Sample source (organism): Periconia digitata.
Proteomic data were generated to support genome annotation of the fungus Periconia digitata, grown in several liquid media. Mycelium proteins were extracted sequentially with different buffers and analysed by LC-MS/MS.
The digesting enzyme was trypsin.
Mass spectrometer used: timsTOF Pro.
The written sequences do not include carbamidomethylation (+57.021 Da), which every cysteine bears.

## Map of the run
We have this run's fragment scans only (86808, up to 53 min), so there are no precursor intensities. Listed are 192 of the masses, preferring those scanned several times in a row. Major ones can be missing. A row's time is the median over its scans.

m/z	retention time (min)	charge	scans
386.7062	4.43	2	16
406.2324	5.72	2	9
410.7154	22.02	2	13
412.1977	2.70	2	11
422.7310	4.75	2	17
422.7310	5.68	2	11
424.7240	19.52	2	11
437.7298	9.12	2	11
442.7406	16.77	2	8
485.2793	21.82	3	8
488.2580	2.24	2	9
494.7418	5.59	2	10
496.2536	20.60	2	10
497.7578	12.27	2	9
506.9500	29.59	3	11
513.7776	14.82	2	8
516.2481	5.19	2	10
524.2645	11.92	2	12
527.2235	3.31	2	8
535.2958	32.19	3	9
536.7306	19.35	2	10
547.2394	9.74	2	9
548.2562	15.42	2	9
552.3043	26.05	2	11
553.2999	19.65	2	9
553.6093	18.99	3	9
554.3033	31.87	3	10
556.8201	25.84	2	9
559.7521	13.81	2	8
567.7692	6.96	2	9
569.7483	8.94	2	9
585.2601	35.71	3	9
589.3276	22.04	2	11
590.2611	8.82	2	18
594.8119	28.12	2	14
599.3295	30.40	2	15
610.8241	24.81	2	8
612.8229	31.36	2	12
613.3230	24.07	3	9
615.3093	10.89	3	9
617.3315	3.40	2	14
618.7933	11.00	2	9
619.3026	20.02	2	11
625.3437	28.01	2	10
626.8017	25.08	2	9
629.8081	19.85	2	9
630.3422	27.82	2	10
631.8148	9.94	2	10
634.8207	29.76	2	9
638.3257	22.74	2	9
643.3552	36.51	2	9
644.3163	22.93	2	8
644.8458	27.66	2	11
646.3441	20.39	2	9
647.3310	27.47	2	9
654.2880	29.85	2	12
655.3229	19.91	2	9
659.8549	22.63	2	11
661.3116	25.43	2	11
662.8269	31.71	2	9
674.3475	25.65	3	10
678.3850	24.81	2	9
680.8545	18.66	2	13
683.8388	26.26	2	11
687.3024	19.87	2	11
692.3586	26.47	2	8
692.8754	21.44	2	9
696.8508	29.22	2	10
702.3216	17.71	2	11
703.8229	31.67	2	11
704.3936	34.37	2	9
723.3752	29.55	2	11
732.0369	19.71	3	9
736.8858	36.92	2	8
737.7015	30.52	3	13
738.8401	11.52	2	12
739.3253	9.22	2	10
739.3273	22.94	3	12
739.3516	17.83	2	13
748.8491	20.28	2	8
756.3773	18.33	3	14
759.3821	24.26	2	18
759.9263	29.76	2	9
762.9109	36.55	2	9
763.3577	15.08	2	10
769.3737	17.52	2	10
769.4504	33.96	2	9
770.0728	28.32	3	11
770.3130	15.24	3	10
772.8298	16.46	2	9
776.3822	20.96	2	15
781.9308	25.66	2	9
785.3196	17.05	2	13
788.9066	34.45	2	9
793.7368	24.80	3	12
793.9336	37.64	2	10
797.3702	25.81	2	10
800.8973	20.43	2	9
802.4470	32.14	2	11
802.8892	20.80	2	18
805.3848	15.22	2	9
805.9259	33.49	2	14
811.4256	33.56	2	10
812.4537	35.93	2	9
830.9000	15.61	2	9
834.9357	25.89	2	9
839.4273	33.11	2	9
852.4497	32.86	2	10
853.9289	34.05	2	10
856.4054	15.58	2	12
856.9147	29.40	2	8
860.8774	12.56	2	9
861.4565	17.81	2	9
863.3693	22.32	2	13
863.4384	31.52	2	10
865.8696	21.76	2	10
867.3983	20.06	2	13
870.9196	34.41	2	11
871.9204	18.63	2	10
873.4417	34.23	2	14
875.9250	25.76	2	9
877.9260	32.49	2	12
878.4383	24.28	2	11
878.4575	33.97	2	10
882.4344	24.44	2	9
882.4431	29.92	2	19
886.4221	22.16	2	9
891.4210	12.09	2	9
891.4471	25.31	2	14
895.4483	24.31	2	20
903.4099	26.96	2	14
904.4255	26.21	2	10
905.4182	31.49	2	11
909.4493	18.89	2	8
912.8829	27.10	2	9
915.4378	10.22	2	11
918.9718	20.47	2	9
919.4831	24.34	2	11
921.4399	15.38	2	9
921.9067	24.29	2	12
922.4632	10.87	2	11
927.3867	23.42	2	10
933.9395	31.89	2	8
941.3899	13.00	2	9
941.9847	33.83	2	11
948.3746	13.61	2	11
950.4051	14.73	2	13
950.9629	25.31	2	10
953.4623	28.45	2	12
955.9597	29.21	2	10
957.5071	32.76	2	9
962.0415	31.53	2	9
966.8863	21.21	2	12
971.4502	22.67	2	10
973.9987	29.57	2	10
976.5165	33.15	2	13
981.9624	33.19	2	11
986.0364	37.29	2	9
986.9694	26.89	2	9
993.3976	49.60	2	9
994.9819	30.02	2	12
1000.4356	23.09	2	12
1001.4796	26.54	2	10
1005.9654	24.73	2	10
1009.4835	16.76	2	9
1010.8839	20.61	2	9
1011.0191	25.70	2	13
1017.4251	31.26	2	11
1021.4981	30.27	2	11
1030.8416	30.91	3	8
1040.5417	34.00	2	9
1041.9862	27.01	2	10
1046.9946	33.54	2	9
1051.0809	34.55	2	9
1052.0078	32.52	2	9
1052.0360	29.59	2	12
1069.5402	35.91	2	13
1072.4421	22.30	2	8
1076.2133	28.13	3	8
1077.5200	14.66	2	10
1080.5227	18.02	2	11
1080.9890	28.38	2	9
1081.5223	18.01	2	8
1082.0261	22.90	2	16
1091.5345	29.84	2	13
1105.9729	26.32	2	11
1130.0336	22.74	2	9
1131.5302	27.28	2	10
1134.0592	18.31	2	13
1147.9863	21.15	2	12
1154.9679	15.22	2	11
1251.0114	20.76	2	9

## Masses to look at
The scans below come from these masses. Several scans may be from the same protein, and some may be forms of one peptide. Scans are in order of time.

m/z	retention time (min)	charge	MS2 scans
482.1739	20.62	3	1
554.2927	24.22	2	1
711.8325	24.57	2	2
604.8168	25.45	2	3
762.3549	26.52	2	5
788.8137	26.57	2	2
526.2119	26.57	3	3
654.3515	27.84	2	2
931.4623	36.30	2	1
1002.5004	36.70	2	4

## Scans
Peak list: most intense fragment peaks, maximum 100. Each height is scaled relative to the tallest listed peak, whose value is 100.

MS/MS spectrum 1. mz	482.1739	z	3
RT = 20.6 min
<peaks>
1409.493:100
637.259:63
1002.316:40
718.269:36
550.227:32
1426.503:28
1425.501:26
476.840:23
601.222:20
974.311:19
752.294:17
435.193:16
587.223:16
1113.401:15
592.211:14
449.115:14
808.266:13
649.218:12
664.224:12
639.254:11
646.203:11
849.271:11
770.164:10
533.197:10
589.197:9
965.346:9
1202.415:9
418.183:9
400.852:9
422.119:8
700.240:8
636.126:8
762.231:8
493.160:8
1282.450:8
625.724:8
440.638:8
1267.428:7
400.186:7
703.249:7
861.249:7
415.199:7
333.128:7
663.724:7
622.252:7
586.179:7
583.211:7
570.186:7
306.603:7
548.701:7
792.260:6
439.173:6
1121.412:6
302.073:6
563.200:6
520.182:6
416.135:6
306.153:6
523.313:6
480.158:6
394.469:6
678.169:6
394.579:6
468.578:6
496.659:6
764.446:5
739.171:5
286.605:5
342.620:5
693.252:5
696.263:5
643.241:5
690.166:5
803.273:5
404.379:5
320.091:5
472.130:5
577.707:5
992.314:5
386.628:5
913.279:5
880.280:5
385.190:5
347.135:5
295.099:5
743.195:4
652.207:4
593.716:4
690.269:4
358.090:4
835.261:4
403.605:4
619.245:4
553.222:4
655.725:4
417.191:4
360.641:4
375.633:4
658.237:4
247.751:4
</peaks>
Suggested sequence: no reliable match

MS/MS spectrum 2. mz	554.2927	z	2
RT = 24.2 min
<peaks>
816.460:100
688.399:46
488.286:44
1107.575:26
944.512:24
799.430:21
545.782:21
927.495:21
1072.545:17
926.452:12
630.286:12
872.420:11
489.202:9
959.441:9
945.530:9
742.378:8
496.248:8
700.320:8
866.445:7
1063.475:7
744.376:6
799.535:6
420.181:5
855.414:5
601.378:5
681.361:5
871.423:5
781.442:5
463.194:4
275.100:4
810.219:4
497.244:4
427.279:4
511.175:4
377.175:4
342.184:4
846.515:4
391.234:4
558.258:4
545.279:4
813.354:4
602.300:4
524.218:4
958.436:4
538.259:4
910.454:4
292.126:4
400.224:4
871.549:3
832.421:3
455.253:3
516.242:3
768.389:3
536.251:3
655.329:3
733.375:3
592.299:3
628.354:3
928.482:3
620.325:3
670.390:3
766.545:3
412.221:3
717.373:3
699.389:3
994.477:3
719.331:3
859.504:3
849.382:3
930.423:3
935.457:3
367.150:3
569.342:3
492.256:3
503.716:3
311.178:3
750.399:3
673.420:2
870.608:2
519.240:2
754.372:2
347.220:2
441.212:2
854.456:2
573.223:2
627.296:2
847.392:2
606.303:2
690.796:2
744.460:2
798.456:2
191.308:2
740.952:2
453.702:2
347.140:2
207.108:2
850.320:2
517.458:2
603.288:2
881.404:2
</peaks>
Suggested sequence: YQQSLPMLK
P(correct): 99%
Protein: Cyanide hydratase (PDIGIT_LOCUS6106, A0A9W4UBP4)
Fragment assignments:
275.100: b(2)-17
292.126: b(2)
342.184: LPM internal
391.234: y(3)
400.224: y(7)-17^2+
420.181: b(3)
488.286: y(4)
489.202: b(4)-18
545.279: precursor-18^2+
545.782: precursor-17^2+
670.390: y(6)-18
688.399: y(6)
700.320: b(6)-17
798.456: y(7)-18
799.430: y(7)-17
816.460: y(7)
927.495: y(8)-17
944.512: y(8)
1107.575: precursor

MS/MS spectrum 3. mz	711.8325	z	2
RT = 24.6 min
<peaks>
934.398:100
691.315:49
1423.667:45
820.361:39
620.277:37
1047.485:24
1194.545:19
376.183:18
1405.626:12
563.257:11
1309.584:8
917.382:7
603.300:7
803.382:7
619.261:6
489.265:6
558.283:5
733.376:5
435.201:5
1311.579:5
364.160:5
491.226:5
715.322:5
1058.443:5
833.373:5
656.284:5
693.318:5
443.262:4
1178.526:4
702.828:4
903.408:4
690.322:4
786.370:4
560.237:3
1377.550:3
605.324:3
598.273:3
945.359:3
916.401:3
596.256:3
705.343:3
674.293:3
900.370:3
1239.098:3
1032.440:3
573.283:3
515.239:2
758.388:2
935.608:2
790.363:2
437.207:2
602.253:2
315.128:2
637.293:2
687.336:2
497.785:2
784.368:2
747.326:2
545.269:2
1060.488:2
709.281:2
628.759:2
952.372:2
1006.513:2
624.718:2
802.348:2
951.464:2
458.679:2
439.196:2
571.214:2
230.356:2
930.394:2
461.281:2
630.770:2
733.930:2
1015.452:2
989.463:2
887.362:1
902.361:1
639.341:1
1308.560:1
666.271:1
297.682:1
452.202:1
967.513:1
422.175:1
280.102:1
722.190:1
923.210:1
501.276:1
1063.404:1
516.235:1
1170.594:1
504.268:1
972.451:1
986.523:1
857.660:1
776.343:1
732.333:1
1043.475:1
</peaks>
Suggested sequence: IDFINEAGQAGCK
P(correct): 99%
Protein: Cyanide hydratase (PDIGIT_LOCUS6106, A0A9W4UBP4)
Fragment assignments:
315.128: NEA internal
364.160: y(3)
376.183: b(3)
435.201: y(4)
489.265: b(4)
515.239: y(10)-18^2+
563.257: y(5)
603.300: b(5)
620.277: y(6)
674.293: y(7)-17
691.315: y(7)
702.828: precursor-18^2+
715.322: b(6)-17
786.370: b(7)-17
802.348: y(8)-18
803.382: b(7)
820.361: y(8)
916.401: y(9)-18
917.382: y(9)-17
934.398: y(9)
1047.485: y(10)
1194.545: y(11)
1309.584: y(12)

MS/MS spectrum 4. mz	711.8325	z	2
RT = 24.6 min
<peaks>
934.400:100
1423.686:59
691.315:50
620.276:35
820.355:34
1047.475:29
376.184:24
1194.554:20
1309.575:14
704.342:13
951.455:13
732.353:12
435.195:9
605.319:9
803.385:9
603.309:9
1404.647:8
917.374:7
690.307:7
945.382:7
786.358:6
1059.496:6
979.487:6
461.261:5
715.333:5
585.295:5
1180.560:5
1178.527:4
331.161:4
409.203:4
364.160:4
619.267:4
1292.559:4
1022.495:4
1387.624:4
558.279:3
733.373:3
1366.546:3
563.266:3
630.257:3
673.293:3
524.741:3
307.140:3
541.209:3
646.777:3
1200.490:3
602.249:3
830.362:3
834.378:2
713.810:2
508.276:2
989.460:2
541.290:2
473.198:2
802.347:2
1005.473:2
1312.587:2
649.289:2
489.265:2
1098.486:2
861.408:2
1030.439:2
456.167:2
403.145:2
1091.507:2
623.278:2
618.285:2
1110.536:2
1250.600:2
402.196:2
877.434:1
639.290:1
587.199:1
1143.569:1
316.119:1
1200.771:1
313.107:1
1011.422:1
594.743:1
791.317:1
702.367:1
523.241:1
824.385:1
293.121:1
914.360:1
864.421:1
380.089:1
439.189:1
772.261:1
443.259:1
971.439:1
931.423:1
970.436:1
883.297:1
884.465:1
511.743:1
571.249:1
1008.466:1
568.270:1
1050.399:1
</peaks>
The same precursor as scan 3 and at about the same time. Recurring here: scan 3's y(5), y(6), y(7), y(8), y(9), y(10), y(11) and y(12).
Suggested sequence: IDFINEAGQAGCK
P(correct): 99%
Protein: Cyanide hydratase (PDIGIT_LOCUS6106, A0A9W4UBP4)
Fragment assignments:
307.140: y(2)
364.160: y(3)
376.184: b(3)
435.195: y(4)
489.265: b(4)
563.266: y(5)
585.295: b(5)-18
603.309: b(5)
620.276: y(6)
646.777: y(12)-17^2+
691.315: y(7)
715.333: b(6)-17
732.353: b(6)
786.358: b(7)-17
802.347: y(8)-18
803.385: b(7)
820.355: y(8)
917.374: y(9)-17
934.400: y(9)
970.436: b(9)-18
971.439: b(9)-17
1030.439: y(10)-17
1047.475: y(10)
1059.496: b(10)
1194.554: y(11)
1292.559: y(12)-17
1309.575: y(12)

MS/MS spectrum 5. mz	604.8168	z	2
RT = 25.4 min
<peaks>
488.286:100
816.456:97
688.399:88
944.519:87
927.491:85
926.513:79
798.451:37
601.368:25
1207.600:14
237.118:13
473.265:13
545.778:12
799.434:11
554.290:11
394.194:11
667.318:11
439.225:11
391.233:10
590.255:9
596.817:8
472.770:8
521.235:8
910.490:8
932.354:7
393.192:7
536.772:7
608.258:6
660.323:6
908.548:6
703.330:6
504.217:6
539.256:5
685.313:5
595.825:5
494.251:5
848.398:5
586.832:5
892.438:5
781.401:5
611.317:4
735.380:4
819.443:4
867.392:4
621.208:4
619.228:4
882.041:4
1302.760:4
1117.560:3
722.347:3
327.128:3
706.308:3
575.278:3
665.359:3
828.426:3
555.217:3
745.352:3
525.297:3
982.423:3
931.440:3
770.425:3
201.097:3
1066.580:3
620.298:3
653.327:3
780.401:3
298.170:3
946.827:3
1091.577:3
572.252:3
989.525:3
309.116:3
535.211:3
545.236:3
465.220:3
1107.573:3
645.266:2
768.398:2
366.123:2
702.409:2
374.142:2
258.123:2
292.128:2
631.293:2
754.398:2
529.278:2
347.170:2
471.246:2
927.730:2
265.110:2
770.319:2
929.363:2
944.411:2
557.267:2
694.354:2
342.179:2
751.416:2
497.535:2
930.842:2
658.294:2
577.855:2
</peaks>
Compared with scan 2, this peptide measures about 101.05 Da heavier. Recurring here: that scan's y(3), y(4), y(6), y(7) and y(8). Shifted by that mass: that scan's b(3) to 521.235 (b(4) here).
Suggested sequence: TYQQSLPMLK
P(correct): 99%
Protein: Cyanide hydratase (PDIGIT_LOCUS6106, A0A9W4UBP4)
Fragment assignments:
237.118: a(2)
292.128: YQ internal
342.179: LPM internal
391.233: y(3)
488.286: y(4)
521.235: b(4)
545.778: y(9)-17^2+
554.290: y(9)^2+
590.255: b(5)-18
601.368: y(5)
608.258: b(5)
688.399: y(6)
703.330: b(6)-18
798.451: y(7)-18
799.434: y(7)-17
816.456: y(7)
926.513: y(8)-18
927.491: y(8)-17
944.519: y(8)
1107.573: y(9)

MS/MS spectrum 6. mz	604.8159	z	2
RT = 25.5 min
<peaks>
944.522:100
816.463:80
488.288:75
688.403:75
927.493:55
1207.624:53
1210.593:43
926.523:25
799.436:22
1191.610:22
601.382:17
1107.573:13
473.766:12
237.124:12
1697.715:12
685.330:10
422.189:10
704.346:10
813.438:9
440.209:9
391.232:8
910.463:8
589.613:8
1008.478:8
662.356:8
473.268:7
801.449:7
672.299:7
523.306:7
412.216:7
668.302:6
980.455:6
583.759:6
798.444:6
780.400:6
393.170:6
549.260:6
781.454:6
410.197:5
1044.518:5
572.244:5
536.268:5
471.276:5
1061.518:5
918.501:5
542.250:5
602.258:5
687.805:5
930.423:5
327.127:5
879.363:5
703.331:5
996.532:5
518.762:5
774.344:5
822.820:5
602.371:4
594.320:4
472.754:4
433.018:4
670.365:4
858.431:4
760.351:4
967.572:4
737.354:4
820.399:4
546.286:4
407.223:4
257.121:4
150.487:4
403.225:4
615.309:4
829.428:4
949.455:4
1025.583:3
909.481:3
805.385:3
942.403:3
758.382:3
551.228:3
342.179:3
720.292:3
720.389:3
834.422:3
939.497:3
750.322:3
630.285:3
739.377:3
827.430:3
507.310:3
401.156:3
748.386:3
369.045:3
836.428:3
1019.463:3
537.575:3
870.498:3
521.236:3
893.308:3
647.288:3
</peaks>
Same precursor as scan 5 and at about the same time. The peaks in common include scan 5's b(4), y(3), y(4), y(5), y(6), y(7), y(8) and y(9).
Suggested sequence: TYQQSLPMLK
P(correct): 99%
Protein: Cyanide hydratase (PDIGIT_LOCUS6106, A0A9W4UBP4)
Fragment assignments:
237.124: a(2)
391.232: y(3)
393.170: b(3)
488.288: y(4)
521.236: b(4)
601.382: y(5)
688.403: y(6)
703.331: b(6)-18
798.444: y(7)-18
799.436: y(7)-17
816.463: y(7)
926.523: y(8)-18
927.493: y(8)-17
944.522: y(8)
949.455: b(8)
1044.518: b(9)-18
1107.573: y(9)

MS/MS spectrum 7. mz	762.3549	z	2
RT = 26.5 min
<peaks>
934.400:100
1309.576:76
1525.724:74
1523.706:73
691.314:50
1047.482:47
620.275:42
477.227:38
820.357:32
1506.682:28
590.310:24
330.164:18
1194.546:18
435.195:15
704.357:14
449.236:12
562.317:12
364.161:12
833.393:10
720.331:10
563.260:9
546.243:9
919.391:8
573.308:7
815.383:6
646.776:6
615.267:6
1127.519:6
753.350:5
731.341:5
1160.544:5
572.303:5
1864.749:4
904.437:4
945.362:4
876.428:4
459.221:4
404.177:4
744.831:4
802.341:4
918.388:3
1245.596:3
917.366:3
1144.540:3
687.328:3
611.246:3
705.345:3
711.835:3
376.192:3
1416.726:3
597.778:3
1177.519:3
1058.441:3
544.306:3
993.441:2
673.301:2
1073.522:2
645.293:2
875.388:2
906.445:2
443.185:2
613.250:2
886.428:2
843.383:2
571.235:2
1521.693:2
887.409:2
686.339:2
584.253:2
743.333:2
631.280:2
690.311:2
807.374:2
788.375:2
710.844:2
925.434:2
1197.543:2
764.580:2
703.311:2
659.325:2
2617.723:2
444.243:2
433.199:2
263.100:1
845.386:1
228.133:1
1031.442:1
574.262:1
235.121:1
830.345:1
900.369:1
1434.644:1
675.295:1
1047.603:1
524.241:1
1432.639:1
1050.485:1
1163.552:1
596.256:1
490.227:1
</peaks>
Against scan 3, this peptide measures about 101.04 Da heavier. Shared peaks include that scan's y(5), y(6), y(7), y(8), y(9), y(10), y(11) and y(12). Shifted by that mass: that scan's b(3) to 477.227 (b(4) here), b(4) to 590.310 (b(5) here), b(5) to 704.357 (b(6) here), b(7) to 904.437 (b(8) here).
Suggested sequence: TIDFINEAGQAGCK
P(correct): 99%
Protein: Cyanide hydratase (PDIGIT_LOCUS6106, A0A9W4UBP4)
Fragment assignments:
228.133: IN internal
263.100: DF internal
330.164: b(3)
364.161: y(3)
435.195: y(4)
449.236: a(4)
459.221: b(4)-18
477.227: b(4)
490.227: DFIN internal
524.241: y(10)^2+
562.317: a(5)
563.260: y(5)
572.303: b(5)-18
590.310: b(5)
597.778: y(11)^2+
620.275: y(6)
646.776: y(12)-17^2+
686.339: b(6)-18
687.328: b(6)-17
691.314: y(7)
703.311: y(13)-17^2+
704.357: b(6)
711.835: y(13)^2+
753.350: precursor-18^2+
802.341: y(8)-18
815.383: b(7)-18
820.357: y(8)
833.393: b(7)
886.428: b(8)-18
887.409: b(8)-17
904.437: b(8)
917.366: y(9)-17
934.400: y(9)
1047.482: y(10)
1160.544: b(11)
1177.519: y(11)-17
1194.546: y(11)
1309.576: y(12)
1523.706: precursor

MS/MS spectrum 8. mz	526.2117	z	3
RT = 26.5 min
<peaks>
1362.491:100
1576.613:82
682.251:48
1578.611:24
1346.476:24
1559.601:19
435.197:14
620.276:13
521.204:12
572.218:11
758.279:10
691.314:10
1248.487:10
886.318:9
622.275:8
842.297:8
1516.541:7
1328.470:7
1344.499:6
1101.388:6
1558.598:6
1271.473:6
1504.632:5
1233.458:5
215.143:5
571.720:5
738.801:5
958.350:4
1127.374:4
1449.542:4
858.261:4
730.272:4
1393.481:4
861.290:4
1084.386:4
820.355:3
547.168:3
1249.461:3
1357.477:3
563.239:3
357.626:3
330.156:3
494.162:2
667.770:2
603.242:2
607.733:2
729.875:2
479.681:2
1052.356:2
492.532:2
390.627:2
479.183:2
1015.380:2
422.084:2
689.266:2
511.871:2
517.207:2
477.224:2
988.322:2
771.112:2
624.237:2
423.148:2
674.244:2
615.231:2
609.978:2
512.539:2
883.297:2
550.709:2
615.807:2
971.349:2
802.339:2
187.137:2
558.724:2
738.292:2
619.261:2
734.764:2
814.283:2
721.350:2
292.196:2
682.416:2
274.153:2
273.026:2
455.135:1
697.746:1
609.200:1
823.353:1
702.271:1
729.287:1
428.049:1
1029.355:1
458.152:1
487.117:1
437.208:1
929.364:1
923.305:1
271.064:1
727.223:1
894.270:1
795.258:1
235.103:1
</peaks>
Compared with scan 7, this peptide measures about 52.92 Da heavier. Shared peaks include that scan's y(4), y(6) and y(7). Moved by the same mass, divided by the ion's charge: scan 7's b(7) to 886.318, y(10)^2+ to 550.709, y(11)^2+ to 624.237, y(12) to 1362.491, y(13)^2+ to 738.292.
Suggested sequence: TIDFINEAGQAGCK plus an iron(III) ion in place of three protons (+52.911 Da), site not determined
P(correct): 90%
Protein: Cyanide hydratase (PDIGIT_LOCUS6106, A0A9W4UBP4)
Fragment assignments:
215.143: b(2)
435.197: y(4)
492.532: y(13)^3+
494.162: y(9)^2+
550.709: y(10)^2+
615.231: y(11)-18^2+
620.276: y(6)
624.237: y(11)^2+
691.314: y(7)
729.287: y(13)-18^2+
738.292: y(13)^2+
886.318: b(7)
1344.499: y(12)-18
1362.491: y(12)

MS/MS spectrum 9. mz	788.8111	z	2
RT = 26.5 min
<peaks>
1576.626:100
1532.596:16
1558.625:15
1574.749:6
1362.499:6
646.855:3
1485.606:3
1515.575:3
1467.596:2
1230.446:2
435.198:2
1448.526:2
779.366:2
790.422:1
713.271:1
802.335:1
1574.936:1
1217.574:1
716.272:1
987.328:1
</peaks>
Suggested sequence: TIDFINEAGQAGCK and an iron(III) ion in place of three protons (+52.911 Da), position not fixed by the fragments
P(correct): 40%
Protein: Cyanide hydratase (PDIGIT_LOCUS6106, A0A9W4UBP4), if the peptide is right
Fragment assignments:
435.198: y(4)
987.328: y(9)
1230.446: y(11)-17
1362.499: y(12)
1576.626: precursor

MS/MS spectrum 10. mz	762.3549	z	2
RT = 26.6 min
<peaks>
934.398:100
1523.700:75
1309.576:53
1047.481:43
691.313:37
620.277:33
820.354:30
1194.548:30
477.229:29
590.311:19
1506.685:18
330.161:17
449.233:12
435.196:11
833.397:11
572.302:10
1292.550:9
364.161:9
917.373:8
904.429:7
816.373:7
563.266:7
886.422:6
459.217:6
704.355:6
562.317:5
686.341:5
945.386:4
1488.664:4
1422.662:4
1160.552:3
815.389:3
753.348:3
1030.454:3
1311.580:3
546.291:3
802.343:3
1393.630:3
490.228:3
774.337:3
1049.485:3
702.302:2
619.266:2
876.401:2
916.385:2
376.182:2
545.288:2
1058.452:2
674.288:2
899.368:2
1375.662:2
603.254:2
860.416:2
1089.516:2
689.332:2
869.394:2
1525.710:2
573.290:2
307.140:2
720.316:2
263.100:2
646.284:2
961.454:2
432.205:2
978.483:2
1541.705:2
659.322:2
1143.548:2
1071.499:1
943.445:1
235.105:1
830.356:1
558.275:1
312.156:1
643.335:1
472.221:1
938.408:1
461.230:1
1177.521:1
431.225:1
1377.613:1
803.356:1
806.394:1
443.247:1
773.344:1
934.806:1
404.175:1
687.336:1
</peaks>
The same precursor as scan 7 and at about the same time. Shared peaks include that scan's y(4), y(6), y(7), y(8), y(9), y(10), y(11) and y(12).
Suggested sequence: TIDFINEAGQAGCK
P(correct): 99%
Protein: Cyanide hydratase (PDIGIT_LOCUS6106, A0A9W4UBP4)
Fragment assignments:
235.105: DF-28 internal
263.100: DF internal
307.140: y(2)
312.156: b(3)-18
330.161: b(3)
364.161: y(3)
376.182: IDF internal
435.196: y(4)
449.233: a(4)
459.217: b(4)-18
477.229: b(4)
490.228: DFIN internal
562.317: a(5)
572.302: b(5)-18
590.311: b(5)
603.254: y(6)-17
620.277: y(6)
646.284: y(12)-18^2+
674.288: y(7)-17
686.341: b(6)-18
687.336: b(6)-17
691.313: y(7)
704.355: b(6)
753.348: precursor-18^2+
802.343: y(8)-18
815.389: b(7)-18
816.373: b(7)-17
820.354: y(8)
833.397: b(7)
886.422: b(8)-18
904.429: b(8)
916.385: y(9)-18
917.373: y(9)-17
934.398: y(9)
943.445: b(9)-18
961.454: b(9)
1030.454: y(10)-17
1047.481: y(10)
1071.499: b(10)-18
1089.516: b(10)
1160.552: b(11)
1177.521: y(11)-17
1194.548: y(11)
1292.550: y(12)-17
1309.576: y(12)
1377.613: b(13)
1422.662: y(13)
1523.700: precursor

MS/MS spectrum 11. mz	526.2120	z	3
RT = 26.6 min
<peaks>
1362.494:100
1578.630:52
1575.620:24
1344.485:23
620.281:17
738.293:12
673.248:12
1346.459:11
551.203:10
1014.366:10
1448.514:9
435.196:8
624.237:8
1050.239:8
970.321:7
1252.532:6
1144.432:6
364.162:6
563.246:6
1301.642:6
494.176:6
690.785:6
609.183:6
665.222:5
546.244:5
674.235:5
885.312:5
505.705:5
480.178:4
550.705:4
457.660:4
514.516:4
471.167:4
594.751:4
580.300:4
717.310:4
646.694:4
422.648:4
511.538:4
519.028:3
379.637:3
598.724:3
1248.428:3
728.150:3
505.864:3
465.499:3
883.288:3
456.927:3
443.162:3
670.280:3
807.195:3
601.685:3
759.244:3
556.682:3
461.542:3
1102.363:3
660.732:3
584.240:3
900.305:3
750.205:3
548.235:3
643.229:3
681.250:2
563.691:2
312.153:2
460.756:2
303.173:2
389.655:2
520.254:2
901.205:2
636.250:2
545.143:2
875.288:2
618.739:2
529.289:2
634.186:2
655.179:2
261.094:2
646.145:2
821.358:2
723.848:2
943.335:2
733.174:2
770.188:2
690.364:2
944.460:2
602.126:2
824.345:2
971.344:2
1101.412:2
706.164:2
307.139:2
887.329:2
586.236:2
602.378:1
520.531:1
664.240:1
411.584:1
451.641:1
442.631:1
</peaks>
The same precursor as scan 8 and at about the same time. The peaks in common include scan 8's y(4), y(6), y(10)^2+, y(11)^2+, y(12) and y(13)^2+.
Suggested sequence: TIDFINEAGQAGCK with an iron(III) ion in place of three protons (+52.911 Da) (unlocalised)
P(correct): 90%
Protein: Cyanide hydratase (PDIGIT_LOCUS6106, A0A9W4UBP4)
Fragment assignments:
307.139: y(2)
312.153: b(3)-18
364.162: y(3)
435.196: y(4)
520.531: precursor-17^3+
546.244: y(5)-17
550.705: y(10)^2+
620.281: y(6)
624.237: y(11)^2+
673.248: y(12)-17^2+
738.293: y(13)^2+
1014.366: b(9)
1344.485: y(12)-18
1362.494: y(12)

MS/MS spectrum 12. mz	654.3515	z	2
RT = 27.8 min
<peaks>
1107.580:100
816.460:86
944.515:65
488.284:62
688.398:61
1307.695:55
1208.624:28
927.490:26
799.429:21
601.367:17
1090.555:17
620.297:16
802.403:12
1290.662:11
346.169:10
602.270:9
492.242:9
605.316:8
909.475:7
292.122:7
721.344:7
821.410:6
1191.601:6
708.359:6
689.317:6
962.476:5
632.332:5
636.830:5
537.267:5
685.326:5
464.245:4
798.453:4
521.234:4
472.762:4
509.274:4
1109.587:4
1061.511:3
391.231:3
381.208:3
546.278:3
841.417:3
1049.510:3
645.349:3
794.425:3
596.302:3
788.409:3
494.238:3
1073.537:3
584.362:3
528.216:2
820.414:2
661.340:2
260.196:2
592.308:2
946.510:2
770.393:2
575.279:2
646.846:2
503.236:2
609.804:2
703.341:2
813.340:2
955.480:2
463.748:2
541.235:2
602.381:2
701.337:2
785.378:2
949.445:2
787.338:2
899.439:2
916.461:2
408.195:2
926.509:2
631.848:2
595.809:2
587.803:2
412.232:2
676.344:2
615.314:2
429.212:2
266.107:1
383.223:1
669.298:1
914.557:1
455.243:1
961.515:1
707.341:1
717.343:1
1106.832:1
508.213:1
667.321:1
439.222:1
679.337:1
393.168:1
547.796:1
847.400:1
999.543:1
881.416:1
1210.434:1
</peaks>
Compared with scan 5, this peptide measures about 99.07 Da heavier. Shared peaks include scan 5's y(3), y(4), y(5), y(6), y(7), y(8) and y(9). Shifted by that mass: scan 5's b(4) to 620.297 (b(5) here), b(5) to 707.341 (b(6) here).
Suggested sequence: VTYQQSLPMLK
P(correct): 99%
Protein: Cyanide hydratase (PDIGIT_LOCUS6106, A0A9W4UBP4)
Fragment assignments:
260.196: y(2)
346.169: b(3)-18
391.231: y(3)
429.212: SLPM internal
463.748: y(8)-18^2+
464.245: y(8)-17^2+
472.762: y(8)^2+
488.284: y(4)
492.242: b(4)
521.234: TYQQ internal
592.308: a(5)
595.809: y(10)-18^2+
596.302: y(10)-17^2+
601.367: y(5)
620.297: b(5)
645.349: precursor-18^2+
679.337: a(6)
688.398: y(6)
689.317: b(6)-18
707.341: b(6)
798.453: y(7)-18
799.429: y(7)-17
802.403: b(7)-18
816.460: y(7)
820.414: b(7)
926.509: y(8)-18
927.490: y(8)-17
944.515: y(8)
1090.555: y(9)-17
1107.580: y(9)
1191.601: y(10)-17
1208.624: y(10)
1307.695: precursor

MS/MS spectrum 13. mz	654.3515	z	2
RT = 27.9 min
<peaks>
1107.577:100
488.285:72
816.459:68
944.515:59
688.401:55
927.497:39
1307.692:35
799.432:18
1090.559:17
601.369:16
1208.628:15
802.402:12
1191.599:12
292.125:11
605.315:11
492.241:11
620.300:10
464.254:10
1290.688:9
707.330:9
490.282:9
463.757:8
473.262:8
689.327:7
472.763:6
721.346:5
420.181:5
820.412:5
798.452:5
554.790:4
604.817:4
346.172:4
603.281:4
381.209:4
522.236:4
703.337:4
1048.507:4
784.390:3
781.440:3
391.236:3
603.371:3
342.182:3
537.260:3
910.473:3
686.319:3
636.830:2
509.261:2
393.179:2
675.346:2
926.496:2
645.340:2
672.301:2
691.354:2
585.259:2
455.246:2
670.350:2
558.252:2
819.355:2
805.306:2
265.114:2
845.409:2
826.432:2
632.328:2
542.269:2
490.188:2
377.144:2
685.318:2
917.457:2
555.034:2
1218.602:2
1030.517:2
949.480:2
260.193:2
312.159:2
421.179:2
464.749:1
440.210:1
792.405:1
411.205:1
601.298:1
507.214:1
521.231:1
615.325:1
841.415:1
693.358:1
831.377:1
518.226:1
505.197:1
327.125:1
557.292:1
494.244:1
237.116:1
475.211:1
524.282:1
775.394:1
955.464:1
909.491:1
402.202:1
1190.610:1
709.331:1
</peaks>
The same precursor as scan 12 and at about the same time. Shared peaks include that scan's y(4), y(5), y(6), y(7), y(8), y(8)^2+, y(9) and y(10).
Suggested sequence: VTYQQSLPMLK
P(correct): 99%
Protein: Cyanide hydratase (PDIGIT_LOCUS6106, A0A9W4UBP4)
Fragment assignments:
260.193: y(2)
265.114: TY internal
292.125: YQ internal
342.182: LPM internal
346.172: b(3)-18
391.236: y(3)
420.181: YQQ internal
463.757: y(8)-18^2+
464.254: y(8)-17^2+
472.763: y(8)^2+
475.211: b(4)-17
488.285: y(4)
492.241: b(4)
507.214: YQQS internal
521.231: TYQQ internal
601.369: y(5)
603.281: b(5)-17
604.817: y(10)^2+
620.300: b(5)
645.340: precursor-18^2+
688.401: y(6)
689.327: b(6)-18
707.330: b(6)
798.452: y(7)-18
799.432: y(7)-17
802.402: b(7)-18
816.459: y(7)
820.412: b(7)
917.457: b(8)
926.496: y(8)-18
927.497: y(8)-17
944.515: y(8)
1048.507: b(9)
1090.559: y(9)-17
1107.577: y(9)
1190.610: y(10)-18
1191.599: y(10)-17
1208.628: y(10)
1307.692: precursor

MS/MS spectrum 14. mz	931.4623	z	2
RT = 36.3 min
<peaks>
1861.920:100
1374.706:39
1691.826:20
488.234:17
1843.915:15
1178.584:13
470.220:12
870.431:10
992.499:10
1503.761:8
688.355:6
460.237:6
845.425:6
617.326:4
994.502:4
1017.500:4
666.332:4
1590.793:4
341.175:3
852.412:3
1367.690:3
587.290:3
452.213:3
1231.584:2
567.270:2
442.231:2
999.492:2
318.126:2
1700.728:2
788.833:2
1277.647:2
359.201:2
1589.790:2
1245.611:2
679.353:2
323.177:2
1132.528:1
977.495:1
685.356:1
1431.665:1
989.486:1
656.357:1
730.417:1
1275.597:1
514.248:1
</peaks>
Suggested sequence: AVTSEPVWFDLEGGVQK
P(correct): 99%
Protein: Cyanide hydratase (PDIGIT_LOCUS6106, A0A9W4UBP4)
Fragment assignments:
318.126: TSE internal
460.237: a(5)
470.220: b(5)-18
488.234: b(5)
567.270: b(6)-18
617.326: y(6)
679.353: y(12)-17^2+
730.417: y(7)
845.425: y(8)
852.412: b(8)-18
870.431: b(8)
992.499: y(9)
999.492: b(9)-18
1017.500: b(9)
1132.528: b(10)
1178.584: y(10)
1245.611: b(11)
1277.647: y(11)
1374.706: y(12)
1431.665: b(13)
1503.761: y(13)
1590.793: y(14)
1691.826: y(15)
1861.920: precursor

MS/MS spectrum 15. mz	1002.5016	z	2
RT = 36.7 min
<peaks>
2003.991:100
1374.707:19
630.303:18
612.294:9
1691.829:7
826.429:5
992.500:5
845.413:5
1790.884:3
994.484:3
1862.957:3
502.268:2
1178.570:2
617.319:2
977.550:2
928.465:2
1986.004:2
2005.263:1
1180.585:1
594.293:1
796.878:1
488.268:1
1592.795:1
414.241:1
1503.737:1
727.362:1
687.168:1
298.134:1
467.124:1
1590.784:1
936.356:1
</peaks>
Compared with scan 14, this peptide measures about 142.08 Da heavier. The peaks in common include that scan's y(6), y(9), y(10), y(12), y(13), y(14) and y(15). Moved by the same mass: scan 14's b(5) to 630.303 (b(7) here).
Suggested sequence: AAAVTSEPVWFDLEGGVQK
P(correct): 99%
Protein: Cyanide hydratase (PDIGIT_LOCUS6106, A0A9W4UBP4)
Fragment assignments:
414.241: b(5)
612.294: b(7)-18
617.319: y(6)
630.303: b(7)
727.362: b(8)
826.429: b(9)
992.500: y(9)
994.484: b(10)-18
1178.570: y(10)
1374.707: y(12)
1503.737: y(13)
1590.784: y(14)
1691.829: y(15)
1790.884: y(16)
2003.991: precursor

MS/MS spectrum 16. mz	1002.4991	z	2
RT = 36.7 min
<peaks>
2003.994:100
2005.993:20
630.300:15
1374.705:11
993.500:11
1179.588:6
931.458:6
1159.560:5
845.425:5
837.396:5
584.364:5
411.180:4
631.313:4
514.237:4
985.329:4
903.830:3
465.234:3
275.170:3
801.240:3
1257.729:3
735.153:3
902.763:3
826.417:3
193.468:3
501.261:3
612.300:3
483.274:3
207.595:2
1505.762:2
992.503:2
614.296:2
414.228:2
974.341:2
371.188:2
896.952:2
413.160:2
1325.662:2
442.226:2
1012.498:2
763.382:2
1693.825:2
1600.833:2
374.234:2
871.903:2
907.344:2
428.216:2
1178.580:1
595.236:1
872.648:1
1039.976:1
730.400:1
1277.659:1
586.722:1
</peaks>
Same precursor as scan 15 and at about the same time. The peaks in common include that scan's b(7), b(9), y(9), y(10) and y(12).
Suggested sequence: AAAVTSEPVWFDLEGGVQK
P(correct): 99%
Protein: Cyanide hydratase (PDIGIT_LOCUS6106, A0A9W4UBP4)
Fragment assignments:
275.170: y(2)
374.234: y(3)
414.228: b(5)
501.261: b(6)
612.300: b(7)-18
630.300: b(7)
730.400: y(7)
826.417: b(9)
837.396: y(15)-18^2+
845.425: y(8)
931.458: y(17)^2+
992.503: y(9)
993.500: precursor-18^2+
1012.498: b(10)
1159.560: b(11)
1178.580: y(10)
1277.659: y(11)
1374.705: y(12)
2003.994: precursor

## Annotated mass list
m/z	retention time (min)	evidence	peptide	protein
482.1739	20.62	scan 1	unlabelled	-
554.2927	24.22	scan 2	YQQSLPMLK	Cyanide hydratase (A0A9W4UBP4)
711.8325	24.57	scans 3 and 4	IDFINEAGQAGCK	Cyanide hydratase (A0A9W4UBP4)
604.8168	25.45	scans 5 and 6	TYQQSLPMLK	Cyanide hydratase (A0A9W4UBP4)
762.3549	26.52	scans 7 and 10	TIDFINEAGQAGCK	Cyanide hydratase (A0A9W4UBP4)
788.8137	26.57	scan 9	TIDFINEAGQAGCK with an iron(III) ion in place of three protons (+52.911 Da); the site is not settled (only a guess)	Cyanide hydratase (A0A9W4UBP4), if the peptide is right
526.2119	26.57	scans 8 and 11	TIDFINEAGQAGCK and an iron(III) ion in place of three protons (+52.911 Da), position not fixed by the fragments	Cyanide hydratase (A0A9W4UBP4)
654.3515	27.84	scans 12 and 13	VTYQQSLPMLK	Cyanide hydratase (A0A9W4UBP4)
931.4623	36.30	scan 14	AVTSEPVWFDLEGGVQK	Cyanide hydratase (A0A9W4UBP4)
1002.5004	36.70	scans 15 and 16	AAAVTSEPVWFDLEGGVQK	Cyanide hydratase (A0A9W4UBP4)

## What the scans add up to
- Scans 2, 3, 4, 5, 6, 7, 8, 10, 11, 12, 13, 14, 15 and 16: 7 peptides of Cyanide hydratase (PDIGIT_LOCUS6106, A0A9W4UBP4). These scans cover residues 8-40 and 59-69 of its 369 residues. Scan 9 may belong here too.